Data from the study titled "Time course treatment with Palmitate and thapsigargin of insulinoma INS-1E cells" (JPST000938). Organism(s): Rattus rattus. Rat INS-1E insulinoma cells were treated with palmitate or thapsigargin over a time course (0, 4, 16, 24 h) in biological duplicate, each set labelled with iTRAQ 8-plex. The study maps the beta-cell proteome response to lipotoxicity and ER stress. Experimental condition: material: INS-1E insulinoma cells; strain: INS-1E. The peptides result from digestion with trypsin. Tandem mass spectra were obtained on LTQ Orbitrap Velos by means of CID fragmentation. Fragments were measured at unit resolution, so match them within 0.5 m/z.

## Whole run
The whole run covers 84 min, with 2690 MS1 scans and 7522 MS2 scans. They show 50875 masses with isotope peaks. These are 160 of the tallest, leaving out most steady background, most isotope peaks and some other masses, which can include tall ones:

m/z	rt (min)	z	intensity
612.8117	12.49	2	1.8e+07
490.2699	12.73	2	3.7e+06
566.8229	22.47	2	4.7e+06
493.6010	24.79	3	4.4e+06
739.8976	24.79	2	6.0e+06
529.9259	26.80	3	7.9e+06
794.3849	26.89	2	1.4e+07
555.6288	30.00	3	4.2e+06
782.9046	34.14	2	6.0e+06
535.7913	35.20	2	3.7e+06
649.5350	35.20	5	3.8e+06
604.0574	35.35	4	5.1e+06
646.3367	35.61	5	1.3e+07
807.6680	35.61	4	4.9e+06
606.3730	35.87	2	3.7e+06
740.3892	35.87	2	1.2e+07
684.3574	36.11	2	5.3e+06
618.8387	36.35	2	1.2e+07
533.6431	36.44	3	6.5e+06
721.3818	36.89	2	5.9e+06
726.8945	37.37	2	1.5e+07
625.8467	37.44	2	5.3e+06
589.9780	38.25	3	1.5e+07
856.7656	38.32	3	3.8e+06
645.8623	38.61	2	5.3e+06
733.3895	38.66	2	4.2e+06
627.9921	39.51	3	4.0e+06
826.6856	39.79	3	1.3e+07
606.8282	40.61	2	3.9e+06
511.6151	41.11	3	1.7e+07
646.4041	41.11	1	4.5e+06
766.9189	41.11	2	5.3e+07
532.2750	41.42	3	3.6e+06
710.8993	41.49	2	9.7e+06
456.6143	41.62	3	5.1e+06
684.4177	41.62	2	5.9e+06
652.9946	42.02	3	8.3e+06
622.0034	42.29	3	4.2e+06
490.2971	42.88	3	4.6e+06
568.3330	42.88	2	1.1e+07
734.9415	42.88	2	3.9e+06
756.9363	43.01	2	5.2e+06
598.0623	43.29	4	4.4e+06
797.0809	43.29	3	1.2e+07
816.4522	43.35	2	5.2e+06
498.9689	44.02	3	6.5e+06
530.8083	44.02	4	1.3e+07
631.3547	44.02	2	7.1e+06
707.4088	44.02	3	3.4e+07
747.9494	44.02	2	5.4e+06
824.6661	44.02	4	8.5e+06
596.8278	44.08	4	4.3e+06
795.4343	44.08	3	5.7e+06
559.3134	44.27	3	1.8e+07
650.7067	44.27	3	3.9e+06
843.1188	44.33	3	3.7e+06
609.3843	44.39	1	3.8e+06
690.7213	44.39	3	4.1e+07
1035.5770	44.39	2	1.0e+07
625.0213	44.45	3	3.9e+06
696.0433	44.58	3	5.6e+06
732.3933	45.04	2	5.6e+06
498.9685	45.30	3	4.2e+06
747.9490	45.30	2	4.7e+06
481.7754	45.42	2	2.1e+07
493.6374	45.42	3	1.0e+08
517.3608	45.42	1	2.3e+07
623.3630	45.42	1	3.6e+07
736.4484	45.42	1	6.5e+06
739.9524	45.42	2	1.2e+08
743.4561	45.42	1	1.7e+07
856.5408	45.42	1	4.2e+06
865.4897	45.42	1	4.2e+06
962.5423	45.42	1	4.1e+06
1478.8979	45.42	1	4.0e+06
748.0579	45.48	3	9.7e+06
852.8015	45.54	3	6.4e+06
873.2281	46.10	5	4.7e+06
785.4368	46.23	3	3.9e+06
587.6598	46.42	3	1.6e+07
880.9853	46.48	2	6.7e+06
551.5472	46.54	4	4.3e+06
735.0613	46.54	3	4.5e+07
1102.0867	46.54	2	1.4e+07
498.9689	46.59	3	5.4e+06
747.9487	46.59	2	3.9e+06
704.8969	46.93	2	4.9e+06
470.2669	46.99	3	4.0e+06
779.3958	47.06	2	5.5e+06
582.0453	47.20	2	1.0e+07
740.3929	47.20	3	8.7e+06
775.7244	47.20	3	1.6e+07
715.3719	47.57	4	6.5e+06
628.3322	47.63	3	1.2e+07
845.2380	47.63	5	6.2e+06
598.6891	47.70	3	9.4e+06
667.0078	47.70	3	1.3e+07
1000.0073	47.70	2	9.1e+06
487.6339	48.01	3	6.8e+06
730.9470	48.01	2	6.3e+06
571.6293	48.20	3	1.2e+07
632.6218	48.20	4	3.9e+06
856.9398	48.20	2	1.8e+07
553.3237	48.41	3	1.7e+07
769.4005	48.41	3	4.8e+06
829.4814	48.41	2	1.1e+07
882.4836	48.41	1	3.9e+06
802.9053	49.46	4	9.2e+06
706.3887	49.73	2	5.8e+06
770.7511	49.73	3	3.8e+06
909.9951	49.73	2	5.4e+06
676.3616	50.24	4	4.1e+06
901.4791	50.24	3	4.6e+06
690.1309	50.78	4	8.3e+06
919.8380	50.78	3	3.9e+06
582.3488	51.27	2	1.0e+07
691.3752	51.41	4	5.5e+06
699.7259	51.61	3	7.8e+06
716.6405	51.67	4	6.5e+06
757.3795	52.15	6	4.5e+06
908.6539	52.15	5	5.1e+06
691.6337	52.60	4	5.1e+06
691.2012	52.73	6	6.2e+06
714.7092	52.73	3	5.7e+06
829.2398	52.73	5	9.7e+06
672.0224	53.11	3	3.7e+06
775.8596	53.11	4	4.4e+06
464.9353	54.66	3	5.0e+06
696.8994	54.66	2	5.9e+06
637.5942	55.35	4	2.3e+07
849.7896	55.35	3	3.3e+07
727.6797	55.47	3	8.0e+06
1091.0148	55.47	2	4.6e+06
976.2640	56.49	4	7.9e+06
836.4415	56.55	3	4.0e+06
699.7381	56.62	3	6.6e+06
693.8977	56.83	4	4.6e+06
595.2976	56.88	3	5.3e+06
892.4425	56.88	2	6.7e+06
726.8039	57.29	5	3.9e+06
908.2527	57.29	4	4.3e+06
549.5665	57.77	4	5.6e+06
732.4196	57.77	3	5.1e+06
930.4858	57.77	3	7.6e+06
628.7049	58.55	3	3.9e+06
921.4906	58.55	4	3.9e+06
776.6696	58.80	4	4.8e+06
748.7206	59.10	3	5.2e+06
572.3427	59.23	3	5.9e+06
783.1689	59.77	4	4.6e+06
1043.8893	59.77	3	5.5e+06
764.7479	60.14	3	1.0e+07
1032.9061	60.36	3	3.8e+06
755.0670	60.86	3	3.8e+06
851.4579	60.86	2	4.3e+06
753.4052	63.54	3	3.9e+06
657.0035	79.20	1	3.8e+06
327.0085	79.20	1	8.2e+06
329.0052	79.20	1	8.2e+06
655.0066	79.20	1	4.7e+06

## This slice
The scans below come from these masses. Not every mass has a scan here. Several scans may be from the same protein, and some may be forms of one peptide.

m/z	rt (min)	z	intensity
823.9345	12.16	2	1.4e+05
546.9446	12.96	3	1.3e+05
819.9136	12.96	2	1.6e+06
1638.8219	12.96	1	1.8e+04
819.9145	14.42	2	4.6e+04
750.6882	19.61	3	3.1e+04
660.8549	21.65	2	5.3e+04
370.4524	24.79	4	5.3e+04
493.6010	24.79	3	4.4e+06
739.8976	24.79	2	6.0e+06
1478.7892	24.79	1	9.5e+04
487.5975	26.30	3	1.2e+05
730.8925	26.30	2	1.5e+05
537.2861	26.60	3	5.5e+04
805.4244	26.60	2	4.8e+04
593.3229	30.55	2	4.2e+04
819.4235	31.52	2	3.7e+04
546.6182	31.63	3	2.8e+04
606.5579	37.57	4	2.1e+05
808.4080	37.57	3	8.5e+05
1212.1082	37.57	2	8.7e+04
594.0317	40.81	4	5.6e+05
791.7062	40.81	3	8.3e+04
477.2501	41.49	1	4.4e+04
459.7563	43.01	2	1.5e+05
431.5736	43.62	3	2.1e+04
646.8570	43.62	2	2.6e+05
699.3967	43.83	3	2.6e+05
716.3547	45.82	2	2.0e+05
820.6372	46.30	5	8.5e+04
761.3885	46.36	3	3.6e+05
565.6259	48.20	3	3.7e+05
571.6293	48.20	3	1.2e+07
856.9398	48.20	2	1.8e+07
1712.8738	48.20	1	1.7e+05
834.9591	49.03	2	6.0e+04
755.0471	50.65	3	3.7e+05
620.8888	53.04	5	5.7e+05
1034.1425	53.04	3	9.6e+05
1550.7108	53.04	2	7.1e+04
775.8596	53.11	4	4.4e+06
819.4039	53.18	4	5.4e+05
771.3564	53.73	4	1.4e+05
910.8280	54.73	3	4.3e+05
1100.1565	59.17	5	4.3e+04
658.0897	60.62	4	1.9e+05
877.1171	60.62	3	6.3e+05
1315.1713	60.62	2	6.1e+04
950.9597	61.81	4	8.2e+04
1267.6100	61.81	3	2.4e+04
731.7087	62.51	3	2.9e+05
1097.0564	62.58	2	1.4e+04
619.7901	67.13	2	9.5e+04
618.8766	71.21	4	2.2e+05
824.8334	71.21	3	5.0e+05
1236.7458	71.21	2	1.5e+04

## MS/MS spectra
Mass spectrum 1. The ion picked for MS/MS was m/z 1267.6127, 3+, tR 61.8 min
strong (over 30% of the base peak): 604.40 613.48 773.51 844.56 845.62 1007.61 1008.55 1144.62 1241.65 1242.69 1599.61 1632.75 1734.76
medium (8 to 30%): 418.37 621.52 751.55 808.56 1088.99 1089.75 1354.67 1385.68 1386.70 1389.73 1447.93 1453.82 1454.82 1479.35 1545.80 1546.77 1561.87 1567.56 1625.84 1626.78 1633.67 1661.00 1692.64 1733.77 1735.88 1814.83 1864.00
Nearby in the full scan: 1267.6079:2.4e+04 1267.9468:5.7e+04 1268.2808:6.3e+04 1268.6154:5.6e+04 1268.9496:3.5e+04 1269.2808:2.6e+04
Interpreted peaks: 613.48 = y5 | 773.51 = y6 +C[+57.0215] | 844.56 = y7 +A | 1007.61 = y8 +Y | 1144.62 = y9 +H | 1241.65 = y10 +P | 621.52 = y10 2+ | 1385.68 = y12 +GS | 1545.80 = y13 +C[+57.0215] | 1632.75 = y14 +S | 1733.77 = y15 +T | 1088.99 = y19 2+ | 1599.61 = y29 2+ | 1692.64 = y31 2+ +AD | 418.37 = b1 +[+304.2054]-I | 604.40 = b3 +AD | 751.55 = b4 +F | 808.56 = b5 +G | 1354.67 = b10 | 1453.82 = b11 +V | 1625.84 = b13 +GD | 1479.35 = b25 2+ | 845.62 = y7 M+1 | 1008.55 = y8 M+1 | 1242.69 = y10 M+1 | 1386.70 = y12 M+1 | 1454.82 = b11 M+1 | 1546.77 = y13 M+1 | 1626.78 = b13 M+1 | 1633.67 = y14 M+1
Best hit: [+304.2054]-IADFGM[+15.9949]ASLQVGDSLLETSC[+57.0215]GSPHYAC[+57.0215]PEVIR
Posterior probability: 0.99

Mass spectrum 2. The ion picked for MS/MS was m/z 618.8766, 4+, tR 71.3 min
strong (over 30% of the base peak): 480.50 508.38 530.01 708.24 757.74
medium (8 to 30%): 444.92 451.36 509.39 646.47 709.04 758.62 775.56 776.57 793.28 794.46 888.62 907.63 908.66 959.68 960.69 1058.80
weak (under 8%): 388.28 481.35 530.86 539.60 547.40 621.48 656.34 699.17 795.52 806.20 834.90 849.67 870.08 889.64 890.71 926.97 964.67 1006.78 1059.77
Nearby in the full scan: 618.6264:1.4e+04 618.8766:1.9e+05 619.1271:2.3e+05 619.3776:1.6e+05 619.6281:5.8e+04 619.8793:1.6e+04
Interpreted peaks: 451.36 = y1 +K[+304.2054] | 508.38 = y2 +G | 621.48 = y3 +L | 708.24 = y11 2+ | 757.74 = y12 2+ +V | 793.28 = y13 2+ +A | 849.67 = y14 2+ +I | 547.40 = b2 +[+304.2054]-EL | 646.47 = b3 +V | 775.56 = b4 +E | 888.62 = b5 +I | 444.92 = b5 2+ | 959.68 = b6 +A | 480.50 = b6 2+ | 1058.80 = b7 +V | 530.01 = b7 2+ | 806.20 = b12 2+ | 870.08 = b14 2+ +GA | 699.17 = y11-H2O 2+ | 509.39 = y2 M+1 | 776.57 = b4 M+1 | 889.64 = b5 M+1 | 960.69 = b6 M+1 | 1059.77 = b7 M+1
Best hit: [+304.2054]-ELVEIAVPENLVGAILGK[+304.2054]
Posterior probability: 0.99

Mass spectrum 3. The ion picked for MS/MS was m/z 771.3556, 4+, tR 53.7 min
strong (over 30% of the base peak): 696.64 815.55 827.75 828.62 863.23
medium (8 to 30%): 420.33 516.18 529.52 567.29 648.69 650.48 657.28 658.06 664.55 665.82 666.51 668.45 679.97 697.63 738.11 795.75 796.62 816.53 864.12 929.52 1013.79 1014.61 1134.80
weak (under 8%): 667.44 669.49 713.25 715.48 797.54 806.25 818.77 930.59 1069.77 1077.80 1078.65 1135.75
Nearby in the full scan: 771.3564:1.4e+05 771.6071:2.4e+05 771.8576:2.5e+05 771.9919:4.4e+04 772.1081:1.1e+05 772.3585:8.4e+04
Interpreted peaks: 696.64 = y12 2+ | 827.75 = y14 2+ +DF | 863.23 = y15 2+ +A | 1013.79 = y18 2+ +D[-18.0106]GF | 1077.80 = y19 2+ +Q | 1134.80 = y20 2+ +N | 420.33 = b1 +[+304.2054]-D | 567.29 = b2 +F | 668.45 = b3 +T | 815.55 = b4 +F | 929.52 = b5 +N | 529.52 = b6 2+ +Q | 679.97 = b9 2+ +D[-18.0106]GF | 715.48 = b10 2+ +A | 650.48 = b3-H2O or y6-NH3 | 669.49 = b3 M+1 | 816.53 = b4 M+1 | 930.59 = b5 M+1
Best hit: [+304.2054]-DFTFNQD[-18.0106]GFADFPDM[+15.9949]VHELHQGGR
Posterior probability: 0.30

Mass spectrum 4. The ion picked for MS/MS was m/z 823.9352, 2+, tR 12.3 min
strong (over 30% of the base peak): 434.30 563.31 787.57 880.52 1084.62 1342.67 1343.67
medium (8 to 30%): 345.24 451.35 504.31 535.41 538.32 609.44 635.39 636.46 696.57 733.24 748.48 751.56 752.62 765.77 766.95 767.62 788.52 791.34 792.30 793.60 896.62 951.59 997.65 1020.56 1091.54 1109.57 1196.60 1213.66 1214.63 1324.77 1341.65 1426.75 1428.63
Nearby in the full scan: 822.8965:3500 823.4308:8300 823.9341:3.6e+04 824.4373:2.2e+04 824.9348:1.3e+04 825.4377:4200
Interpreted peaks: 451.35 = y1 +K[+304.2054] | 538.32 = y2 +S | 609.44 = y3 +A | 696.57 = y4 +S | 767.62 = y5 +A | 896.62 = y6 +E | 997.65 = y7 +T | 1084.62 = y8 +S | 1213.66 = y9 +E | 434.30 = b1 +[+304.2054]-E | 563.31 = b2 +E | 751.56 = b4 +ST | 880.52 = b5 +E | 951.59 = b6 +A | 1109.57 = b8 +SA | 1196.60 = b9 +S | 1020.56 = b7-H2O | 1091.54 = b8-H2O | 535.41 = a2 | 1214.63 = y9 M+1
Best hit: [+304.2054]-EESTEASASK[+304.2054]
Posterior probability: 0.99

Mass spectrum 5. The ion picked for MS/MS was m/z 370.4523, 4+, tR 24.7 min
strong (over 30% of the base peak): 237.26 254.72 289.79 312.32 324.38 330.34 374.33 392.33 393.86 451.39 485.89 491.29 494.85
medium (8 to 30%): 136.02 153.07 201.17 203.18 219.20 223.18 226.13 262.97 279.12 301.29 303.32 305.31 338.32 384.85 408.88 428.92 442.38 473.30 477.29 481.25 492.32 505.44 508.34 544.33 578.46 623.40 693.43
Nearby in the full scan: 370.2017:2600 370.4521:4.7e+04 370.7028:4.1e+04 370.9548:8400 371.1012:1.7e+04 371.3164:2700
Interpreted peaks: 451.39 = y1 +K[+304.2054] | 508.34 = y2 +G | 254.72 = y2 2+ | 623.40 = y3 +D | 312.32 = y3 2+ | 393.86 = y4 2+ +Y | 494.85 = y6 2+ +SD | 544.33 = y7 2+ +V | 392.33 = b1 +[+304.2054]-S | 491.29 = b2 +V | 578.46 = b3 +S | 693.43 = b4 +D | 428.92 = b5 2+ +Y | 442.38 = y5-H2O 2+ | 473.30 = b2-H2O | 338.32 = b4-H2O 2+ | 477.29 = b6-H2O 2+ | 136.02 = imm(Y) | 492.32 = b2 M+1
Best hit: [+304.2054]-SVSDYDGK[+304.2054]
Posterior probability: 0.99

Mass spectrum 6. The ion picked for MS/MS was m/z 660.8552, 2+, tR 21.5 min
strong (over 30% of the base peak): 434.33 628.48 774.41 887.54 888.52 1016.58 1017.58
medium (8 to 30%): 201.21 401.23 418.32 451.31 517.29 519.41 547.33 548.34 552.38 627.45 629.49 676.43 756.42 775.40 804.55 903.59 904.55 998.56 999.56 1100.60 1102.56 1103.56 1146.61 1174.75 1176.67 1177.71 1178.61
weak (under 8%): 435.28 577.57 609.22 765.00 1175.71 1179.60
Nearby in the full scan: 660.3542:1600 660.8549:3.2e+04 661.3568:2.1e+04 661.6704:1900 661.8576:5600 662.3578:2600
Interpreted peaks: 418.32 = y3 +NER | 517.29 = y4 +V | 774.41 = y6 +EQ | 887.54 = y7 +I | 434.33 = b1 +[+304.2054]-E | 547.33 = b2 +I | 676.43 = b3 +E | 804.55 = b4 +Q | 903.59 = b5 +V | 1146.61 = b7 +NE | 401.23 = y3-NH3 | 627.45 = y5-H2O | 756.42 = y6-H2O | 519.41 = a2 | 775.40 = y6 M+1 | 888.52 = y7 M+1 | 904.55 = b5 M+1
Best hit: [+304.2054]-EIEQVNER
Posterior probability: 0.50
Alternatives: [+304.2054]-ELEQVNER - 0.50
The sequence fits with Ile and with Leu.

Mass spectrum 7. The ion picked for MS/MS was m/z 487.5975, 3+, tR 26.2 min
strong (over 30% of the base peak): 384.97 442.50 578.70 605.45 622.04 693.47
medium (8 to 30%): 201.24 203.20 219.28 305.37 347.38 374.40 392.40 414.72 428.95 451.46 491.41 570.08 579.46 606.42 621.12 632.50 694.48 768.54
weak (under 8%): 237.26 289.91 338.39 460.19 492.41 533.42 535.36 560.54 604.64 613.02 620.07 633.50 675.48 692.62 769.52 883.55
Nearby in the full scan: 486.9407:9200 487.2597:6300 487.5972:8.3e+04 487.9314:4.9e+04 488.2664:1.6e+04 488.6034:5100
Compared with scan 5, this peptide measures about 18.01 Da lighter. Shared peaks include scan 5's b1, b2, b4, b5 2+ and y1. Moved by the same mass, divided by the ion's charge: that scan's y3 to 605.45, y4 2+ to 384.97, y7 2+ to 535.36.
Interpreted peaks: 451.46 = y1 +K[+304.2054] | 605.45 = y3 +D[-18.0106]G | 768.54 = y4 +Y | 384.97 = y4 2+ | 883.55 = y5 +D | 442.50 = y5 2+ | 535.36 = y7 2+ +VS | 392.40 = b1 +[+304.2054]-S | 491.41 = b2 +V | 693.47 = b4 +SD | 347.38 = b4 2+ | 428.95 = b5 2+ +Y | 675.48 = b4-H2O | 338.39 = b4-H2O 2+ | 492.41 = b2 M+1 | 606.42 = y3 M+1 | 694.48 = b4 M+1 | 769.52 = y4 M+1
Best hit: [+304.2054]-SVSDYD[-18.0106]GK[+304.2054]
Posterior probability: 0.85

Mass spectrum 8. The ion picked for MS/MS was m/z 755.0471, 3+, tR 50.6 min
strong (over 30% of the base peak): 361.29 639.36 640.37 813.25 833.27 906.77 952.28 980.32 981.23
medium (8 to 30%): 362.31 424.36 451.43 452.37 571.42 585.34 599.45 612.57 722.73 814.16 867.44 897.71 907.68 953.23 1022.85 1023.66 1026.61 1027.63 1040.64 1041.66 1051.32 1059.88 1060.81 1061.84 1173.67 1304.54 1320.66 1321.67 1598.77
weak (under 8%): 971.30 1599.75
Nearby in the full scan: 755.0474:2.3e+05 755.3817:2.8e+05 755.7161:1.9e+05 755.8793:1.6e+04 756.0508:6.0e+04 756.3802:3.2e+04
Interpreted peaks: 361.29 = y3 +GER | 639.36 = y5 +YN[+0.9840] | 867.44 = y7 +ID | 612.57 = y10 2+ +RTV | 833.27 = y15 2+ | 906.77 = y16 2+ +F | 452.37 = b1 +[+304.2054]-F | 599.45 = b2 +F | 1040.64 = b7 | 813.25 = b12 2+ | 952.28 = b14 2+ +YN[+0.9840] | 980.32 = b15 2+ +G | 1320.66 = y11-H2O | 424.36 = a1 | 571.42 = a2 | 362.31 = y3 M+1 | 640.37 = y5 M+1 | 1041.66 = b7 M+1 | 1321.67 = y11-H2O M+1
Best hit: [+304.2054]-FFPASADRTVIDYN[+0.9840]GER
Posterior probability: 0.90

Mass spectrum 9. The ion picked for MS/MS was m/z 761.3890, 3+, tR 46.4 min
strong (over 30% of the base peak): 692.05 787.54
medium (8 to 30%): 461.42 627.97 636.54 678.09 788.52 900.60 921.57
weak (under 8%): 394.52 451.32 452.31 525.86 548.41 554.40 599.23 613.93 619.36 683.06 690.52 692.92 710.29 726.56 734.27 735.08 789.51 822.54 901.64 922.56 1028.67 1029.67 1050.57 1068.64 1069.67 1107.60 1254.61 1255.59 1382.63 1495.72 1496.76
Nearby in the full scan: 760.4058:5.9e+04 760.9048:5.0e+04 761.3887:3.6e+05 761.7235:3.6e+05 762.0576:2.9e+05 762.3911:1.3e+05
Interpreted peaks: 690.52 = y6 | 787.54 = y7 +P | 394.52 = y7 2+ | 900.60 = y8 +I | 1028.67 = y9 +Q | 461.42 = b1 +[+304.2054]-R | 921.57 = b5 | 1050.57 = b6 +E | 525.86 = b6 2+ | 1107.60 = b7 +G | 554.40 = b7 2+ | 1254.61 = b8 +F | 627.97 = b8 2+ | 1382.63 = b9 +Q | 692.05 = b9 2+ | 1495.72 = b10 +I | 683.06 = b9-H2O 2+ | 901.64 = y8 M+1 | 922.56 = b5 M+1 | 1029.67 = y9 M+1 | 1255.59 = b8 M+1 | 1496.76 = b10 M+1
Best hit: [+304.2054]-REESDEGFQIPATITER
Posterior probability: 0.99

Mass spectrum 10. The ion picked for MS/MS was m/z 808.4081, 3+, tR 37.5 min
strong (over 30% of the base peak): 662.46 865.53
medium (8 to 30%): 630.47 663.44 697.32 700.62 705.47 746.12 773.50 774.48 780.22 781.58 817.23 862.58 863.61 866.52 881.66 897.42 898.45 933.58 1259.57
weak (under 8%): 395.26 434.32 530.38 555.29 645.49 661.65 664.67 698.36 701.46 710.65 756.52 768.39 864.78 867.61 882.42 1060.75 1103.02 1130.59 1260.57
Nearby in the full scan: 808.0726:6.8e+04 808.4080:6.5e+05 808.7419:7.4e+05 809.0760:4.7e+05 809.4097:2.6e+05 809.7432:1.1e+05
Interpreted peaks: 662.46 = y3 +PK[+304.2054]N | 862.58 = y5 +AE | 933.58 = y6 +A | 780.22 = y12 2+ | 434.32 = b1 +[+304.2054]-E | 705.47 = b4 +ASL | 865.53 = b5 +C[+57.0215] | 1130.59 = b8 +PPA | 1259.57 = b9 +E | 630.47 = b9 2+ | 710.65 = b10 2+ +C[+57.0215] | 746.12 = b11 2+ +A | 781.58 = b12 2+ +A | 817.23 = b13 2+ +A | 881.66 = b14 2+ +E | 645.49 = y3-NH3 | 773.50 = y4-H2O | 663.44 = y3 M+1 | 863.61 = y5 M+1 | 866.52 = b5 M+1 | 1260.57 = b9 M+1
Best hit: [+304.2054]-EASLC[+57.0215]PPAEC[+57.0215]AAAEPK[+304.2054]N
Posterior probability: 0.99

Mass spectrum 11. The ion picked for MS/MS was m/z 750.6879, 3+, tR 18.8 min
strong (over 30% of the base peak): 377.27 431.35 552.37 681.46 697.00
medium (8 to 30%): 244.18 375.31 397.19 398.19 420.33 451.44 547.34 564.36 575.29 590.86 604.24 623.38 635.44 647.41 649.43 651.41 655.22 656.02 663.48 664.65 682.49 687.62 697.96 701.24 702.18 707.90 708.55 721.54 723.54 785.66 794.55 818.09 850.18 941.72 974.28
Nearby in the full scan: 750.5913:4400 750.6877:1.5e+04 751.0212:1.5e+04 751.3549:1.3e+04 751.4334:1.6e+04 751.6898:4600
Interpreted peaks: 451.44 = y1 +K[+304.2054] | 552.37 = y2 +T | 681.46 = y3 +E | 794.55 = y4 +I | 941.72 = y5 +M[+15.9949] | 420.33 = b1 +[+304.2054]-D | 590.86 = b7 2+ | 655.22 = b8 2+ +E | 785.66 = b10 2+ +M[+15.9949]I | 850.18 = b11 2+ +E | 663.48 = y3-H2O | 682.49 = y3 M+1
Best hit: [+304.2054]-DAMHEM[+31.9898]EEM[+15.9949]IETK[+304.2054]
Posterior probability: 0.45
Alternatives: [+304.2054]-DAM[+31.9898]HEMEEM[+15.9949]IETK[+304.2054] - 0.40
Too few site-determining ions to place the modification firmly.

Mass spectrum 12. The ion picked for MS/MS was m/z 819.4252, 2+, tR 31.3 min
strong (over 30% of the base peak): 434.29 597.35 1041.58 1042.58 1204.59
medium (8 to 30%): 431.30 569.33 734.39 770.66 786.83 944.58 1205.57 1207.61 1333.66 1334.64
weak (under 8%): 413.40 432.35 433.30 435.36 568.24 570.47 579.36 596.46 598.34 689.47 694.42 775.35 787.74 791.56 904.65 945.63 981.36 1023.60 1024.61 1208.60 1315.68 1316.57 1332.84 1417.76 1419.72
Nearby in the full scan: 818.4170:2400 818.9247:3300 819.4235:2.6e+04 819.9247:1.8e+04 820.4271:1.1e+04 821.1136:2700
Interpreted peaks: 431.30 = y3 +QQR | 734.39 = y6 +TSD | 944.58 = y8 +PI | 1041.58 = y9 +P | 1204.59 = y10 +Y | 434.29 = b1 +[+304.2054]-E | 597.35 = b2 +Y | 694.42 = b3 +P | 791.56 = b4 +P | 904.65 = b5 +I | 1207.61 = b8 +TSD | 413.40 = y3-H2O | 1023.60 = y9-H2O | 579.36 = b2-H2O | 569.33 = a2 | 432.35 = y3 M+1 | 435.36 = b1 M+1 | 598.34 = b2 M+1 | 945.63 = y8 M+1 | 1042.58 = y9 M+1 | 1205.57 = y10 M+1 | 1208.60 = b8 M+1
Best hit: [+304.2054]-EYPPITSDQQR
Posterior probability: 0.99

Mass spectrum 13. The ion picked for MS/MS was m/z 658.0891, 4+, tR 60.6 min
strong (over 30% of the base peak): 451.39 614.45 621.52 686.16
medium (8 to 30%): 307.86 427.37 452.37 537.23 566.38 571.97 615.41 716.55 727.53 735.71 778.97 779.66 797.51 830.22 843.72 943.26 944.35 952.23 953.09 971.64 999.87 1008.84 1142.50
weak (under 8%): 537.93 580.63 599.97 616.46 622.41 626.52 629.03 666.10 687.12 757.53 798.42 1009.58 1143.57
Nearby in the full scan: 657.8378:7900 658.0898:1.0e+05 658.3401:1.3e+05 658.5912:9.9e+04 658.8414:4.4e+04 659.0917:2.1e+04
Interpreted peaks: 451.39 = y1 +K[+304.2054] | 614.45 = y2 +Y | 307.86 = y2 2+ | 727.53 = y3 +I | 971.64 = y5 +DE | 599.97 = y7 2+ +NI | 686.16 = y9 2+ +AT | 735.71 = y10 2+ +V | 778.97 = y11 2+ +S | 843.72 = y12 2+ +E | 566.38 = b2 +[+304.2054]-FN | 797.51 = b4 +AC[+57.0215] | 666.10 = b9 2+ | 716.55 = b10 2+ +T | 830.22 = b12 2+ +NI | 952.23 = b14 2+ +DE | 1008.84 = b15 2+ +I | 1142.50 = b7-H2O | 621.52 = b8-H2O 2+ | 943.26 = b14-H2O 2+ | 615.41 = y2 M+1 | 798.42 = b4 M+1
Best hit: [+304.2054]-FNAC[+57.0215]FESVATNIDEIYK[+304.2054]
Posterior probability: 0.99

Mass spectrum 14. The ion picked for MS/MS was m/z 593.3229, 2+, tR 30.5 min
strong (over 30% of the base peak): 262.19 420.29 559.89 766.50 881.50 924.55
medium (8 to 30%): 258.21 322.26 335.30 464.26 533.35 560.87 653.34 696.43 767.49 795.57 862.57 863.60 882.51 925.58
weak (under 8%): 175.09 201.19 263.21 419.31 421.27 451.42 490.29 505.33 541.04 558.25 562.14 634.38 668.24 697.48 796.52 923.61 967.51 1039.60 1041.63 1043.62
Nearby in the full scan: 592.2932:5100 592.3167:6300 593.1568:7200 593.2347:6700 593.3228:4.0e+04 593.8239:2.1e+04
Interpreted peaks: 175.09 = y1 +R | 262.19 = y2 +S | 490.29 = y4 +VE | 653.34 = y5 +Y | 766.50 = y6 +L | 420.29 = b1 +[+304.2054]-D | 533.35 = b2 +L | 696.43 = b3 +Y | 795.57 = b4 +V | 924.55 = b5 +E | 505.33 = a2 | 421.27 = b1 M+1 | 697.48 = b3 M+1 | 767.49 = y6 M+1 | 796.52 = b4 M+1 | 925.58 = b5 M+1
Best hit: [+304.2054]-DLYVESR
Posterior probability: 0.99

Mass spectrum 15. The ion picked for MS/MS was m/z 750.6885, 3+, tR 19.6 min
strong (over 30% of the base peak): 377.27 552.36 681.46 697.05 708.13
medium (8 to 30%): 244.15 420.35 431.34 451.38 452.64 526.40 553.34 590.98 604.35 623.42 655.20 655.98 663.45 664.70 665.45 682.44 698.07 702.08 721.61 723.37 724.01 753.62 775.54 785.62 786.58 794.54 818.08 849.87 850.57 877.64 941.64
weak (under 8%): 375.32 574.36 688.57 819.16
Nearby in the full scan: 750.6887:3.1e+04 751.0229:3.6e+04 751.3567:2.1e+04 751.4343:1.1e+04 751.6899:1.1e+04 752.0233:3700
Interpreted peaks: 451.38 = y1 +K[+304.2054] | 552.36 = y2 +T | 681.46 = y3 +E | 794.54 = y4 +I | 941.64 = y5 +M[+15.9949] | 420.35 = b1 +[+304.2054]-D | 526.40 = b6 2+ | 590.98 = b7 2+ +E | 655.20 = b8 2+ +E | 785.62 = b10 2+ +M[+15.9949]I | 849.87 = b11 2+ +E | 663.45 = y3-H2O | 604.35 = b3-H2O | 553.34 = y2 M+1 | 682.44 = y3 M+1
Best hit: [+304.2054]-DAMHEM[+31.9898]EEM[+15.9949]IETK[+304.2054]
Posterior probability: 0.50
Alternatives: [+304.2054]-DAM[+31.9898]HEMEEM[+15.9949]IETK[+304.2054] - 0.35
Too few site-determining ions to place the modification firmly.

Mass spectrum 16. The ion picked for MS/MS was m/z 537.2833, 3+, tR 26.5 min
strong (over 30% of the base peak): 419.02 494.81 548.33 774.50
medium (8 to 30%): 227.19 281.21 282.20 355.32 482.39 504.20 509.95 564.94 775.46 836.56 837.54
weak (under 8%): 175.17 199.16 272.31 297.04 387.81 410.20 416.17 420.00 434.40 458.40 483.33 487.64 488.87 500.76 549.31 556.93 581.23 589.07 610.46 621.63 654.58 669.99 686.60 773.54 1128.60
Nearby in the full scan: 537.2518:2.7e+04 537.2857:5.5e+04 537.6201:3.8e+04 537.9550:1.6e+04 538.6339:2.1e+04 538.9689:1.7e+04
Interpreted peaks: 175.17 = y1 +R | 272.31 = y2 +P | 482.39 = y4 +PI | 610.46 = y5 +Q | 836.56 = y7 +PE | 419.02 = y7 2+ | 548.33 = b2 +[+304.2054]-NE | 774.50 = b4 +PE | 500.76 = b6 2+ +PE | 1128.60 = b7 +Q | 564.94 = b7 2+ | 669.99 = b9 2+ +PI | 549.31 = b2 M+1 | 775.46 = b4 M+1 | 837.54 = y7 M+1
Best hit: [+304.2054]-NEPEPEQPIPR
Posterior probability: 0.90

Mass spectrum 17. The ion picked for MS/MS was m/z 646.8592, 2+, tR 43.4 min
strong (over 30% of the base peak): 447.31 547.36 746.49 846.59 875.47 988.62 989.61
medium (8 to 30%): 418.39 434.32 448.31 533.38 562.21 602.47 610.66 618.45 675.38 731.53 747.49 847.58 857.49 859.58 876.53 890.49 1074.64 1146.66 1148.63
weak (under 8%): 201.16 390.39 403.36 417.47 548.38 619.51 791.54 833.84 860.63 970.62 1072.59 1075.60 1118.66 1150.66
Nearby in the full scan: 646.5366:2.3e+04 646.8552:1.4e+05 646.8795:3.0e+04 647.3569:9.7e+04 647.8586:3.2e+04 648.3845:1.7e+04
Interpreted peaks: 447.31 = y4 | 562.21 = y5 +D | 675.38 = y6 +L | 746.49 = y7 +A | 875.47 = y8 +E | 418.39 = b1 +[+304.2054]-L | 547.36 = b2 +E | 618.45 = b3 +A | 731.53 = b4 +L | 846.59 = b5 +D | 1118.66 = b8 +ANS | 857.49 = y8-H2O | 390.39 = a1 | 448.31 = y4 M+1 | 548.38 = b2 M+1 | 619.51 = b3 M+1 | 747.49 = y7 M+1 | 847.58 = b5 M+1 | 876.53 = y8 M+1
Best hit: [+304.2054]-LEALDANSR
Posterior probability: 0.99

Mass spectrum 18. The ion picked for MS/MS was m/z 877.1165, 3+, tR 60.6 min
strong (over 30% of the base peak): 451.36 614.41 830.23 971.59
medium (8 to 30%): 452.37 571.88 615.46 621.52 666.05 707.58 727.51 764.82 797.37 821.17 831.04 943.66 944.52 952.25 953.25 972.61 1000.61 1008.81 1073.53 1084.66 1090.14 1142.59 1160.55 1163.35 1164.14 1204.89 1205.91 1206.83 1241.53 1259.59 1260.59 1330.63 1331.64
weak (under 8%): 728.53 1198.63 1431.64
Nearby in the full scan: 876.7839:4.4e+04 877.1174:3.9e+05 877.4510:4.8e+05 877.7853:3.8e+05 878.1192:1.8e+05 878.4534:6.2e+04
Same neutral mass as scan 13, at another charge and at about the same time. The peaks in common include scan 13's b9 2+, b12 2+, b14 2+, b15 2+, y1, y2, y3 and y5.
Interpreted peaks: 451.36 = y1 +K[+304.2054] | 614.41 = y2 +Y | 727.51 = y3 +I | 971.59 = y5 +DE | 1084.66 = y6 +I | 1198.63 = y7 +N | 797.37 = b4 | 1073.53 = b6 +FE | 1160.55 = b7 +S | 1259.59 = b8 +V | 1330.63 = b9 +A | 666.05 = b9 2+ | 1431.64 = b10 +T | 830.23 = b12 2+ +NI | 952.25 = b14 2+ +DE | 1008.81 = b15 2+ +I | 1142.59 = b7-H2O | 621.52 = b8-H2O 2+ | 707.58 = b10-H2O 2+ | 821.17 = b12-H2O 2+ | 615.46 = y2 M+1 | 728.53 = y3 M+1 | 972.61 = y5 M+1 | 1260.59 = b8 M+1 | 1331.64 = b9 M+1
Best hit: [+304.2054]-FNAC[+57.0215]FESVATNIDEIYK[+304.2054]
Posterior probability: 0.99

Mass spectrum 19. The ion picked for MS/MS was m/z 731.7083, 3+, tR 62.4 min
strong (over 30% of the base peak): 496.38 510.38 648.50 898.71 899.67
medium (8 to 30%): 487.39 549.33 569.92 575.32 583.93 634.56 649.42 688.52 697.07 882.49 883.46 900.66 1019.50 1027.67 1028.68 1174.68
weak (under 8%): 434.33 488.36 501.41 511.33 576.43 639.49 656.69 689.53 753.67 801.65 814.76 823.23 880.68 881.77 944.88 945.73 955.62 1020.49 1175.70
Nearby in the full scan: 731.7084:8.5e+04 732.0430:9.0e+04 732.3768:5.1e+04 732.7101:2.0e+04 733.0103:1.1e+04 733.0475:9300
Interpreted peaks: 575.32 = y5 | 688.52 = y6 +L | 801.65 = y7 +L | 898.71 = y8 +P | 1027.67 = y9 +E | 1174.68 = y10 +F | 656.69 = y11 2+ +H | 823.23 = y13 2+ +W[+31.9898]D | 434.33 = b1 +[+304.2054]-E | 549.33 = b2 +D | 882.49 = b4 +W[+31.9898]D | 1019.50 = b5 +H | 510.38 = b5 2+ | 583.93 = b6 2+ +F | 648.50 = b7 2+ +E | 697.07 = b8 2+ +P | 753.67 = b9 2+ +L | 639.49 = b7-H2O 2+ | 576.43 = y5 M+1 | 689.53 = y6 M+1 | 883.46 = b4 M+1 | 899.67 = y8 M+1 | 1020.49 = b5 M+1 | 1028.68 = y9 M+1 | 1175.70 = y10 M+1
Best hit: [+304.2054]-EDW[+31.9898]DHFEPLLSSLLR
Posterior probability: 0.90

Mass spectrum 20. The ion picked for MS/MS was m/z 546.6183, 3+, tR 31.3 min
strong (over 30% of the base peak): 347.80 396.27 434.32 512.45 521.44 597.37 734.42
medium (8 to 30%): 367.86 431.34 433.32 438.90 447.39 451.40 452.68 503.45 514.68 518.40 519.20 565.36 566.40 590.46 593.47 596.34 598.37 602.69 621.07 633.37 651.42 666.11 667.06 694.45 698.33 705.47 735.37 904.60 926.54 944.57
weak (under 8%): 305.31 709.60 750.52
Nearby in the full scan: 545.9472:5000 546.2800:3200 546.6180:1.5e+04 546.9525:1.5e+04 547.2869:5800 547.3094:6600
Same neutral mass as scan 12, at another charge and at about the same time. The peaks in common include scan 12's b1, b2, b3, b5, y3, y6 and y8.
Interpreted peaks: 431.34 = y3 +QQR | 633.37 = y5 +SD | 734.42 = y6 +T | 367.86 = y6 2+ | 944.57 = y8 +PI | 521.44 = y9 2+ +P | 434.32 = b1 +[+304.2054]-E | 597.37 = b2 +Y | 694.45 = b3 +P | 347.80 = b3 2+ | 396.27 = b4 2+ +P | 904.60 = b5 +I | 503.45 = b6 2+ +T | 926.54 = y8-H2O | 512.45 = y9-H2O 2+ | 598.37 = b2 M+1 | 735.37 = y6 M+1
Best hit: [+304.2054]-EYPPITSDQQR
Posterior probability: 0.99

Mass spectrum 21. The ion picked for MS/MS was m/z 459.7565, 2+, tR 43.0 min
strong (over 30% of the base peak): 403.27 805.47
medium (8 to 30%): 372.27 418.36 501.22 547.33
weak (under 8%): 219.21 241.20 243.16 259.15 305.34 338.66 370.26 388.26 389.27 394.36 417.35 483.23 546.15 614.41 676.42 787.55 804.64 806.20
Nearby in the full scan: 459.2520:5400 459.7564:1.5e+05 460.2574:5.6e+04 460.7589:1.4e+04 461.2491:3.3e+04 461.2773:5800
Interpreted peaks: none made
Best hit: no confident match

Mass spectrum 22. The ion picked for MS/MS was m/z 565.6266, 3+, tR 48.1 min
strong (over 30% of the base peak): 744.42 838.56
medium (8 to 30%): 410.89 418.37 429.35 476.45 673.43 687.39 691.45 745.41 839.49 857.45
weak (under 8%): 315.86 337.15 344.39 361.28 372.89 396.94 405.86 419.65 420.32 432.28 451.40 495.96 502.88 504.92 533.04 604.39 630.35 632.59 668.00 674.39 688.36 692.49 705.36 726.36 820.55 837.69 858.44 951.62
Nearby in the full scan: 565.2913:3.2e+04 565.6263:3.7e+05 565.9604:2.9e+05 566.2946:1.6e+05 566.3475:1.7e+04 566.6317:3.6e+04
Interpreted peaks: 361.28 = y3 +GER | 432.28 = y4 +A | 630.35 = y6 +S[-18.0106]E | 687.39 = y7 +G | 344.39 = y7 2+ | 744.42 = y8 +G | 372.89 = y8 2+ | 857.45 = y9 +L | 429.35 = y9 2+ | 502.88 = y10 2+ +F | 418.37 = b1 +[+304.2054]-L | 604.39 = b3 +EG | 691.45 = b4 +S | 838.56 = b5 +F | 951.62 = b6 +L | 476.45 = b6 2+ | 504.92 = b7 2+ +G | 632.59 = b10 2+ +GS[-18.0106]E | 668.00 = b11 2+ +A | 726.36 = y8-H2O | 673.43 = b4-H2O | 820.55 = b5-H2O | 674.39 = b4-H2O M+1 | 688.36 = y7 M+1 | 692.49 = b4 M+1 | 745.41 = y8 M+1 | 839.49 = b5 M+1 | 858.44 = y9 M+1
Best hit: [+304.2054]-LEGSFLGGS[-18.0106]EAGER
Posterior probability: 0.60
Alternatives: [+304.2054]-LEGSFLGGSE[-18.0106]AGER - 0.30
Too few site-determining ions to place the modification firmly.

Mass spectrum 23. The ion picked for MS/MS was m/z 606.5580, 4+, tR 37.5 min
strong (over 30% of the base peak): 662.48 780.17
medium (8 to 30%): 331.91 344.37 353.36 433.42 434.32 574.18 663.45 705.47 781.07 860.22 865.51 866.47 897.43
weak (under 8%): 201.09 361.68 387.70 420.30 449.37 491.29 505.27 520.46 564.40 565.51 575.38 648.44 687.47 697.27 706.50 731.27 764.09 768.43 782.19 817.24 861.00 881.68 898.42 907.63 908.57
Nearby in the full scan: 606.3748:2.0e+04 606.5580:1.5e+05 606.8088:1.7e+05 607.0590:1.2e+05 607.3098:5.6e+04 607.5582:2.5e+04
Same neutral mass as scan 10, at another charge and at about the same time. Recurring here: scan 10's b4, b5, b13 2+, b14 2+, y3 and y12 2+.
Interpreted peaks: 662.48 = y3 +PK[+304.2054]N | 331.91 = y3 2+ | 780.17 = y12 2+ | 860.22 = y13 2+ +C[+57.0215] | 505.27 = b2 +[+304.2054]-EA | 705.47 = b4 +SL | 353.36 = b4 2+ | 865.51 = b5 +C[+57.0215] | 433.42 = b5 2+ | 817.24 = b13 2+ | 881.68 = b14 2+ +E | 687.47 = b4-H2O | 564.40 = a3 | 663.45 = y3 M+1 | 706.50 = b4 M+1 | 866.47 = b5 M+1
Best hit: [+304.2054]-EASLC[+57.0215]PPAEC[+57.0215]AAAEPK[+304.2054]N
Posterior probability: 0.90

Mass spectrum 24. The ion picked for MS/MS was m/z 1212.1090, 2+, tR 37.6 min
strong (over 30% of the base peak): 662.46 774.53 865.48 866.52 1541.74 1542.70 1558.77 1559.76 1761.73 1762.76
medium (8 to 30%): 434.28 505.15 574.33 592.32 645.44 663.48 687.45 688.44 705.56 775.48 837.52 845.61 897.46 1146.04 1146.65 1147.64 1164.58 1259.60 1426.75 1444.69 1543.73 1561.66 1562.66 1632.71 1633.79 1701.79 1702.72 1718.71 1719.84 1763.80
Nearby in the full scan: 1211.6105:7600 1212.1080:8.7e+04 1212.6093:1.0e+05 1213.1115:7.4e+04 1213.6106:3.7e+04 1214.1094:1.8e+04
Same neutral mass as scan 23, in a different charge state and at about the same time. Recurring here: scan 23's b2, b4, b5 and y3.
Interpreted peaks: 662.46 = y3 +PK[+304.2054]N | 1164.58 = y8 | 1558.77 = y12 | 1718.71 = y13 +C[+57.0215] | 434.28 = b1 +[+304.2054]-E | 505.15 = b2 +A | 592.32 = b3 +S | 705.56 = b4 +L | 865.48 = b5 +C[+57.0215] | 1259.60 = b9 | 1561.66 = b12 +C[+57.0215]AA | 1632.71 = b13 +A | 1761.73 = b14 +E | 1146.04 = b16 2+ +PK[+304.2054] | 645.44 = y3-NH3 | 1444.69 = y11-NH3 | 1541.74 = y12-NH3 | 1701.79 = y13-NH3 | 574.33 = b3-H2O | 687.45 = b4-H2O | 837.52 = a5 | 663.48 = y3 M+1 | 688.44 = b4-H2O M+1 | 866.52 = b5 M+1 | 1542.70 = y12-NH3 M+1 | 1559.76 = y12 M+1 | 1562.66 = b12 M+1 | 1633.79 = b13 M+1 | 1702.72 = y13-NH3 M+1 | 1719.84 = y13 M+1 | 1762.76 = b14 M+1
Best hit: [+304.2054]-EASLC[+57.0215]PPAEC[+57.0215]AAAEPK[+304.2054]N
Posterior probability: 0.99

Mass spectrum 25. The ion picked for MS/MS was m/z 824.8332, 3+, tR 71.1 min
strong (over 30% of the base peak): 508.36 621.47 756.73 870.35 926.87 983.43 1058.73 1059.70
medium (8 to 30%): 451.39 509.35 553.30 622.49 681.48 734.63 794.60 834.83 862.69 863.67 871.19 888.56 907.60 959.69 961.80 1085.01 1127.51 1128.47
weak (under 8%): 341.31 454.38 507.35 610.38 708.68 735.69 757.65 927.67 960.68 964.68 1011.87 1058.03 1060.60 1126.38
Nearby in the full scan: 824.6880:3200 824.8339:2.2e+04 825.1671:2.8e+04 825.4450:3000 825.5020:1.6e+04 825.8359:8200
Same neutral mass as scan 2, at another charge and at about the same time. Shared peaks include that scan's b5, b6, b7, b14 2+, y1, y2 and y3.
Interpreted peaks: 451.39 = y1 +K[+304.2054] | 508.36 = y2 +G | 621.47 = y3 +L | 734.63 = y4 +I | 862.69 = y6 +GA | 961.80 = y7 +V | 888.56 = b5 | 959.69 = b6 +A | 1058.73 = b7 +V | 756.73 = b11 2+ | 834.83 = b13 2+ +VG | 870.35 = b14 2+ +A | 926.87 = b15 2+ +I | 983.43 = b16 2+ +L | 509.35 = y2 M+1 | 622.49 = y3 M+1 | 735.69 = y4 M+1 | 863.67 = y6 M+1 | 960.68 = b6 M+1 | 1059.70 = b7 M+1
Best hit: [+304.2054]-ELVEIAVPENLVGAILGK[+304.2054]
Posterior probability: 0.99

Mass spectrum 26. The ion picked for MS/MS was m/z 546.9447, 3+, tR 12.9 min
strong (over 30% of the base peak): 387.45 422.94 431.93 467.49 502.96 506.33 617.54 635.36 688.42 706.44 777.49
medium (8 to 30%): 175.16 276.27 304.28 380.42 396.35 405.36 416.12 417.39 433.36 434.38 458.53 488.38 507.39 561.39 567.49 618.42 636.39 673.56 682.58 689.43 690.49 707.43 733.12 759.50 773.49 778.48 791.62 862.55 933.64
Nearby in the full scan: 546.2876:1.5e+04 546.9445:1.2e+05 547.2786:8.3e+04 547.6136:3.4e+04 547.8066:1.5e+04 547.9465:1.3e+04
Interpreted peaks: 175.16 = y1 +R | 276.27 = y2 +T | 506.33 = y4 +TE | 635.36 = y5 +E | 706.44 = y6 +A | 777.49 = y7 +A | 433.36 = b1 +[+304.2054]-Q | 561.39 = b2 +Q | 690.49 = b3 +E | 791.62 = b4 +T | 396.35 = b4 2+ | 862.55 = b5 +A | 431.93 = b5 2+ | 933.64 = b6 +A | 467.49 = b6 2+ | 502.96 = b7 2+ +A | 567.49 = b8 2+ +E | 682.58 = b10 2+ +TE | 733.12 = b11 2+ +T | 488.38 = y4-H2O | 759.50 = y7-H2O | 380.42 = y7-H2O 2+ | 773.49 = b4-H2O | 458.53 = b6-H2O 2+ | 405.36 = y3 or a1 | 507.39 = y4 M+1 | 636.39 = y5 M+1 | 707.43 = y6 M+1 | 778.48 = y7 M+1
Best hit: [+304.2054]-QQETAAAETETR
Posterior probability: 0.99

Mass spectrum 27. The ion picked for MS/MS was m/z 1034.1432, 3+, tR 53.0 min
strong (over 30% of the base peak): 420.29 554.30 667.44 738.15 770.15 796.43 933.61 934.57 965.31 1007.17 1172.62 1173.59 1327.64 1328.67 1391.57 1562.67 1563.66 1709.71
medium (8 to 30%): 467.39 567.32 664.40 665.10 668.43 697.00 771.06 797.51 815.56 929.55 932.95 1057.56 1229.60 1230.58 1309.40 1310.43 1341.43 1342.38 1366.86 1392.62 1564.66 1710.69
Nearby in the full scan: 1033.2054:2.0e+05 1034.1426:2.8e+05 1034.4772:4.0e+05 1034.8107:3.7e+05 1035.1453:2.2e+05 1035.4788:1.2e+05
Interpreted peaks: 554.30 = y5 | 667.44 = y6 +L | 796.43 = y7 +E | 933.61 = y8 +H | 467.39 = y8 2+ | 1391.57 = y12 | 770.15 = y13 2+ +F | 965.31 = y17 2+ | 1341.43 = y23 2+ | 420.29 = b1 +[+304.2054]-D | 567.32 = b2 +F | 815.56 = b4 +TF | 929.55 = b5 +N | 1057.56 = b6 +Q | 1172.62 = b7 +D | 1229.60 = b8 +G | 1562.67 = b11 +FAD | 1709.71 = b12 +F | 797.51 = y7 M+1 | 934.57 = y8 M+1 | 1173.59 = b7 M+1 | 1230.58 = b8 M+1 | 1392.62 = y12 M+1 | 1563.66 = b11 M+1 | 1710.69 = b12 M+1
Best hit: [+304.2054]-DFTFNQDGFADFPDM[+15.9949]VHELHQGGR
Posterior probability: 0.99

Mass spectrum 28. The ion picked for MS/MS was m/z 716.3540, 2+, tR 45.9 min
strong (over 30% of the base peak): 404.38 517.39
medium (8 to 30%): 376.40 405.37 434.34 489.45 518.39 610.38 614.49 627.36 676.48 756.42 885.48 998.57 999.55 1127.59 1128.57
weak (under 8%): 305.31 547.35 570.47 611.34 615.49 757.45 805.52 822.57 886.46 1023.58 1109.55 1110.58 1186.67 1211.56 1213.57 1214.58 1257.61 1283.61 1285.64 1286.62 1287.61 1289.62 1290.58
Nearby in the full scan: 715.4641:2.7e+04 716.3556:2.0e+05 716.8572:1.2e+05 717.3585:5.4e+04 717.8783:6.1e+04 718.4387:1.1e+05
Interpreted peaks: 627.36 = y4 | 756.42 = y5 +E | 885.48 = y6 +E | 998.57 = y7 +L | 434.34 = b1 +[+304.2054]-E | 547.35 = b2 +L | 676.48 = b3 +E | 805.52 = b4 +E | 1023.58 = b5 +W[+31.9898] | 1186.67 = b6 +Y | 1257.61 = b7 +A | 610.38 = y4-NH3 | 611.34 = y4-NH3 M+1 | 757.45 = y5 M+1 | 886.46 = y6 M+1 | 999.55 = y7 M+1
Best hit: [+304.2054]-ELEEW[+31.9898]YAR
Posterior probability: 0.90

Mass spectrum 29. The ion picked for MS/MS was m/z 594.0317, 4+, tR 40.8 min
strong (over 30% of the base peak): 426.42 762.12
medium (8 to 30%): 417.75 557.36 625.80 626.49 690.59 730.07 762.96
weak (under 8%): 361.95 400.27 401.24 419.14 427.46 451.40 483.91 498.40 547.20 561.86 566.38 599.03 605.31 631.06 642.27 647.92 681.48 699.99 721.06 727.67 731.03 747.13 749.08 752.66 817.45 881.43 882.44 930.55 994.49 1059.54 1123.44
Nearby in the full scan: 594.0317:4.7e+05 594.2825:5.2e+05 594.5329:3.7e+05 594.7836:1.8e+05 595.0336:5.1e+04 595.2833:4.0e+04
Interpreted peaks: 451.40 = y1 +K[+304.2054] | 566.38 = y2 +D | 361.95 = y3 2+ +R | 426.42 = y4 2+ +E | 483.91 = y5 2+ +D | 557.36 = y6 2+ +F | 625.80 = y7 2+ +H | 690.59 = y8 2+ +E | 747.13 = y9 2+ +L | 605.31 = b5 | 881.43 = b7 +M[+15.9949]E | 994.49 = b8 +L | 1123.44 = b9 +E | 631.06 = b10 2+ +H | 762.12 = b12 2+ +FD | 882.44 = b7 M+1
Best hit: [+42.0106]-SFGRDM[+15.9949]ELEHFDERDK[+304.2054]
Posterior probability: 0.99

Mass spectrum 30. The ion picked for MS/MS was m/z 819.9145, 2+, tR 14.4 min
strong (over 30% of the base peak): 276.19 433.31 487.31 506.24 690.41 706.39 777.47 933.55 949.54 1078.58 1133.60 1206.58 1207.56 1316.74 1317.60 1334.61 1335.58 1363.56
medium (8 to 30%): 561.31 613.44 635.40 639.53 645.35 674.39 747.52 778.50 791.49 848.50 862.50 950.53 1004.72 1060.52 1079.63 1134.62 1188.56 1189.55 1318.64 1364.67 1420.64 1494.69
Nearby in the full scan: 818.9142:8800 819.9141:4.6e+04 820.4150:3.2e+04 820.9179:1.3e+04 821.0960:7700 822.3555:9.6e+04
The same neutral mass as scan 26, at another charge, but 2 min later. The peaks in common include that scan's b4, b5, b6, y2, y4, y5, y6 and y7.
Interpreted peaks: 276.19 = y2 +TR | 506.24 = y4 +TE | 635.40 = y5 +E | 706.39 = y6 +A | 777.47 = y7 +A | 848.50 = y8 +A | 949.54 = y9 +T | 1078.58 = y10 +E | 1206.58 = y11 +Q | 433.31 = b1 +[+304.2054]-Q | 561.31 = b2 +Q | 690.41 = b3 +E | 791.49 = b4 +T | 862.50 = b5 +A | 933.55 = b6 +A | 1004.72 = b7 +A | 1133.60 = b8 +E | 1363.56 = b10 +TE | 1060.52 = y10-H2O | 1188.56 = y11-H2O | 1189.55 = y11-NH3 | 778.50 = y7 M+1 | 950.53 = y9 M+1 | 1079.63 = y10 M+1 | 1134.62 = b8 M+1 | 1207.56 = y11 M+1 | 1364.67 = b10 M+1
Best hit: [+304.2054]-QQETAAAETETR
Posterior probability: 0.99

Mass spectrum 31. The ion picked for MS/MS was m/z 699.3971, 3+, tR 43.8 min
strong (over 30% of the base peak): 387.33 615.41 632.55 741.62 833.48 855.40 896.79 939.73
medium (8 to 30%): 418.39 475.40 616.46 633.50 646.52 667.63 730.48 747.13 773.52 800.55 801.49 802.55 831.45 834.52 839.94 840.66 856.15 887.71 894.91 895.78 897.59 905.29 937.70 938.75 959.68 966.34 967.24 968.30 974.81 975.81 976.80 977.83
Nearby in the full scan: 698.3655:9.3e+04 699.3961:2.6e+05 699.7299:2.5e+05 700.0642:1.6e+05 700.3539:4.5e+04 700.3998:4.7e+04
Interpreted peaks: 387.33 = y3 +VIR | 615.41 = y5 +LD | 730.48 = y6 +D | 632.55 = y8 2+ +K[+304.2054]T | 747.13 = y10 2+ +ND | 839.94 = y12 2+ +GE | 418.39 = b1 +[+304.2054]-L | 475.40 = b2 +G | 833.48 = b5 +END | 741.62 = b8 2+ +K[+304.2054]TD | 855.40 = b10 2+ +LD | 905.29 = b11 2+ +V | 616.46 = y5 M+1 | 834.52 = b5 M+1
Best hit: [+304.2054]-LGENDK[+304.2054]TDLDVIR
Posterior probability: 0.99

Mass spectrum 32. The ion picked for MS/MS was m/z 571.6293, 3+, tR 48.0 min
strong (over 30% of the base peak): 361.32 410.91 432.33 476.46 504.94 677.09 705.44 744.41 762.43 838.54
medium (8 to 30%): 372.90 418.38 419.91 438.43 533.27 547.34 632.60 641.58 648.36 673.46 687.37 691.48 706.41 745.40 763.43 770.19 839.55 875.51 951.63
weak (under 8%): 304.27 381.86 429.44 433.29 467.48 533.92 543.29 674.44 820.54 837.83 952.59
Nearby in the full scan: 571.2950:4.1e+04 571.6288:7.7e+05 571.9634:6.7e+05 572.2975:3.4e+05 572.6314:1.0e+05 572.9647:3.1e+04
Interpreted peaks: 304.27 = y2 +ER | 361.32 = y3 +G | 432.33 = y4 +A | 648.36 = y6 +SE | 762.43 = y8 +GG | 381.86 = y8 2+ | 875.51 = y9 +L | 438.43 = y9 2+ | 418.38 = b1 +[+304.2054]-L | 547.34 = b2 +E | 691.48 = b4 +GS | 838.54 = b5 +F | 419.91 = b5 2+ | 951.63 = b6 +L | 476.46 = b6 2+ | 504.94 = b7 2+ +G | 533.27 = b8 2+ +G | 641.58 = b10 2+ +SE | 677.09 = b11 2+ +A | 770.19 = b13 2+ +GE | 543.29 = y5-H2O | 687.37 = y7-H2O | 372.90 = y8-H2O 2+ | 429.44 = y9-H2O 2+ | 673.46 = b4-H2O | 820.54 = b5-H2O | 632.60 = b10-H2O 2+ | 705.44 = b12 2+ or y7 | 433.29 = y4 M+1 | 674.44 = b4-H2O M+1 | 763.43 = y8 M+1 | 839.55 = b5 M+1 | 952.59 = b6 M+1
Best hit: [+304.2054]-LEGSFLGGSEAGER
Posterior probability: 0.99

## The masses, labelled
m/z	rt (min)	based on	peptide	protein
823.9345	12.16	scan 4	[+304.2054]-EESTEASASK[+304.2054]	Hm13
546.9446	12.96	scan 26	[+304.2054]-QQETAAAETETR	Vgf
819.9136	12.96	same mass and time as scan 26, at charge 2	[+304.2054]-QQETAAAETETR	Vgf
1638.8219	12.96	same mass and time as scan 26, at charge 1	[+304.2054]-QQETAAAETETR	Vgf
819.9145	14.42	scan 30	[+304.2054]-QQETAAAETETR	Vgf
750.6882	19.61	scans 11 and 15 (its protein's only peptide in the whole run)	[+304.2054]-DAMHEM[+31.9898]EEM[+15.9949]IETK[+304.2054] (site uncertain)	Nop14 (rests on one peptide)
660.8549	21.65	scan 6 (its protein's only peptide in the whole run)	[+304.2054]-EIEQVNER (I or L uncertain)	Tfpt (rests on one peptide)
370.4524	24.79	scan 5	[+304.2054]-SVSDYDGK[+304.2054]	P4hb
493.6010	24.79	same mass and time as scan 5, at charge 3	[+304.2054]-SVSDYDGK[+304.2054]	P4hb
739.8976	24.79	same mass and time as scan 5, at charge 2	[+304.2054]-SVSDYDGK[+304.2054]	P4hb
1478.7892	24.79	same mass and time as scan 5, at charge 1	[+304.2054]-SVSDYDGK[+304.2054]	P4hb
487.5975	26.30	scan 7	[+304.2054]-SVSDYD[-18.0106]GK[+304.2054]	P4hb
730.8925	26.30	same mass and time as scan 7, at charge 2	[+304.2054]-SVSDYD[-18.0106]GK[+304.2054]	P4hb
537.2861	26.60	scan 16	[+304.2054]-NEPEPEQPIPR	Brsk2
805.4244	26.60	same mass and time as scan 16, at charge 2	[+304.2054]-NEPEPEQPIPR	Brsk2
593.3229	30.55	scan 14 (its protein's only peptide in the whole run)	[+304.2054]-DLYVESR	KIAA0232 homolog (A0A8I6A9Y3) (rests on one peptide)
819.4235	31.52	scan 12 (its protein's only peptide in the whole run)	[+304.2054]-EYPPITSDQQR	Ocln (rests on one peptide)
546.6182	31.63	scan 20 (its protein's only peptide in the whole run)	[+304.2054]-EYPPITSDQQR	Ocln (rests on one peptide)
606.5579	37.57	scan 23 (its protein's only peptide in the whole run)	[+304.2054]-EASLC[+57.0215]PPAEC[+57.0215]AAAEPK[+304.2054]N	Custos (rests on one peptide)
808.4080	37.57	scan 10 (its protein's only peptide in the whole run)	[+304.2054]-EASLC[+57.0215]PPAEC[+57.0215]AAAEPK[+304.2054]N	Custos (rests on one peptide)
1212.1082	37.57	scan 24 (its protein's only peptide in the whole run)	[+304.2054]-EASLC[+57.0215]PPAEC[+57.0215]AAAEPK[+304.2054]N	Custos (rests on one peptide)
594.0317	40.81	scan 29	[+42.0106]-SFGRDM[+15.9949]ELEHFDERDK[+304.2054]	Dclk1
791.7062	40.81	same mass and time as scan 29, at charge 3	[+42.0106]-SFGRDM[+15.9949]ELEHFDERDK[+304.2054]	Dclk1
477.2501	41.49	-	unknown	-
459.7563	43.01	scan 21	unknown	-
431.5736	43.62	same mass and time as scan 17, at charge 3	[+304.2054]-LEALDANSR	Clta
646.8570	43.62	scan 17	[+304.2054]-LEALDANSR	Clta
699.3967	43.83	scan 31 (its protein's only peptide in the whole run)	[+304.2054]-LGENDK[+304.2054]TDLDVIR	Fra10ac1 (rests on one peptide)
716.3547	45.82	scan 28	[+304.2054]-ELEEW[+31.9898]YAR	Clta
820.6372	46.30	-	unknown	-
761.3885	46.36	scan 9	[+304.2054]-REESDEGFQIPATITER	Dclk1
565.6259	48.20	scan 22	[+304.2054]-LEGSFLGGS[-18.0106]EAGER (site uncertain)	Vgf
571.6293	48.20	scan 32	[+304.2054]-LEGSFLGGSEAGER	Vgf
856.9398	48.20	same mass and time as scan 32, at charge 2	[+304.2054]-LEGSFLGGSEAGER	Vgf
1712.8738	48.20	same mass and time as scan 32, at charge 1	[+304.2054]-LEGSFLGGSEAGER	Vgf
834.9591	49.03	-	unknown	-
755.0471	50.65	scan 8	[+304.2054]-FFPASADRTVIDYN[+0.9840]GER	P4hb
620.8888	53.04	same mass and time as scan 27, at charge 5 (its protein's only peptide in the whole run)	[+304.2054]-DFTFNQDGFADFPDM[+15.9949]VHELHQGGR	Gaa (rests on one peptide)
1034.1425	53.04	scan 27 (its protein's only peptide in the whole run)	[+304.2054]-DFTFNQDGFADFPDM[+15.9949]VHELHQGGR	Gaa (rests on one peptide)
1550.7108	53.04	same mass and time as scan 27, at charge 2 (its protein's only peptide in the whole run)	[+304.2054]-DFTFNQDGFADFPDM[+15.9949]VHELHQGGR	Gaa (rests on one peptide)
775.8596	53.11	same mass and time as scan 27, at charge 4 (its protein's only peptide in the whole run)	[+304.2054]-DFTFNQDGFADFPDM[+15.9949]VHELHQGGR	Gaa (rests on one peptide)
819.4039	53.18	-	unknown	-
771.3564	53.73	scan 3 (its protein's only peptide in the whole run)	[+304.2054]-DFTFNQD[-18.0106]GFADFPDM[+15.9949]VHELHQGGR (only a guess)	Gaa, if the peptide is right (rests on one peptide)
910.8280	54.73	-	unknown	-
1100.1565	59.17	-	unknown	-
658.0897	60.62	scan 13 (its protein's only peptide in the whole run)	[+304.2054]-FNAC[+57.0215]FESVATNIDEIYK[+304.2054]	Smc1a (rests on one peptide)
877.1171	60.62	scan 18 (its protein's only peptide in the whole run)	[+304.2054]-FNAC[+57.0215]FESVATNIDEIYK[+304.2054]	Smc1a (rests on one peptide)
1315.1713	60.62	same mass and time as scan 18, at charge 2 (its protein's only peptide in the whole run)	[+304.2054]-FNAC[+57.0215]FESVATNIDEIYK[+304.2054]	Smc1a (rests on one peptide)
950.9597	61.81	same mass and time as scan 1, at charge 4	[+304.2054]-IADFGM[+15.9949]ASLQVGDSLLETSC[+57.0215]GSPHYAC[+57.0215]PEVIR	Brsk2
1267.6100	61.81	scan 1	[+304.2054]-IADFGM[+15.9949]ASLQVGDSLLETSC[+57.0215]GSPHYAC[+57.0215]PEVIR	Brsk2
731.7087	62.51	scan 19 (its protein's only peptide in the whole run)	[+304.2054]-EDW[+31.9898]DHFEPLLSSLLR	Pdpr (rests on one peptide)
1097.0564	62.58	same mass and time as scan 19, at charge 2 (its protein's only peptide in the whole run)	[+304.2054]-EDW[+31.9898]DHFEPLLSSLLR	Pdpr (rests on one peptide)
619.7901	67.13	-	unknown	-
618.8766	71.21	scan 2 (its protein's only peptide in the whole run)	[+304.2054]-ELVEIAVPENLVGAILGK[+304.2054]	Nova2 (rests on one peptide)
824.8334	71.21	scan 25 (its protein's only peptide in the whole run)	[+304.2054]-ELVEIAVPENLVGAILGK[+304.2054]	Nova2 (rests on one peptide)
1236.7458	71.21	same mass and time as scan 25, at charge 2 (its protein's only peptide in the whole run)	[+304.2054]-ELVEIAVPENLVGAILGK[+304.2054]	Nova2 (rests on one peptide)

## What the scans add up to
- Scans 1 and 16: 2 peptides of Serine/threonine-protein kinase BRSK2 (Brsk2, D3ZML2, Rattus norvegicus). These scans cover residues 158-189 and 276-286 of its 735 residues.
- Scans 5, 7 and 8: 2 peptides of Protein disulfide-isomerase (P4hb, P04785, Rattus norvegicus). These scans cover residues 266-273 and 447-463 of its 509 residues.
- Scans 9 and 29: 2 peptides of Serine/threonine-protein kinase DCLK1 (Dclk1, A0A8I5ZWQ8, Rattus norvegicus). These scans cover residues 2-17 and 389-405 of its 756 residues.
- Scans 17 and 28: 2 peptides of Clathrin light chain A (Clta, P08081, Rattus norvegicus). These scans cover residues 121-129 and 142-149 of its 248 residues.
- Scans 22, 26, 30 and 32: 2 peptides of Neurosecretory protein VGF (Vgf, P20156, Rattus norvegicus). These scans cover residues 180-191 and 285-298 of its 617 residues.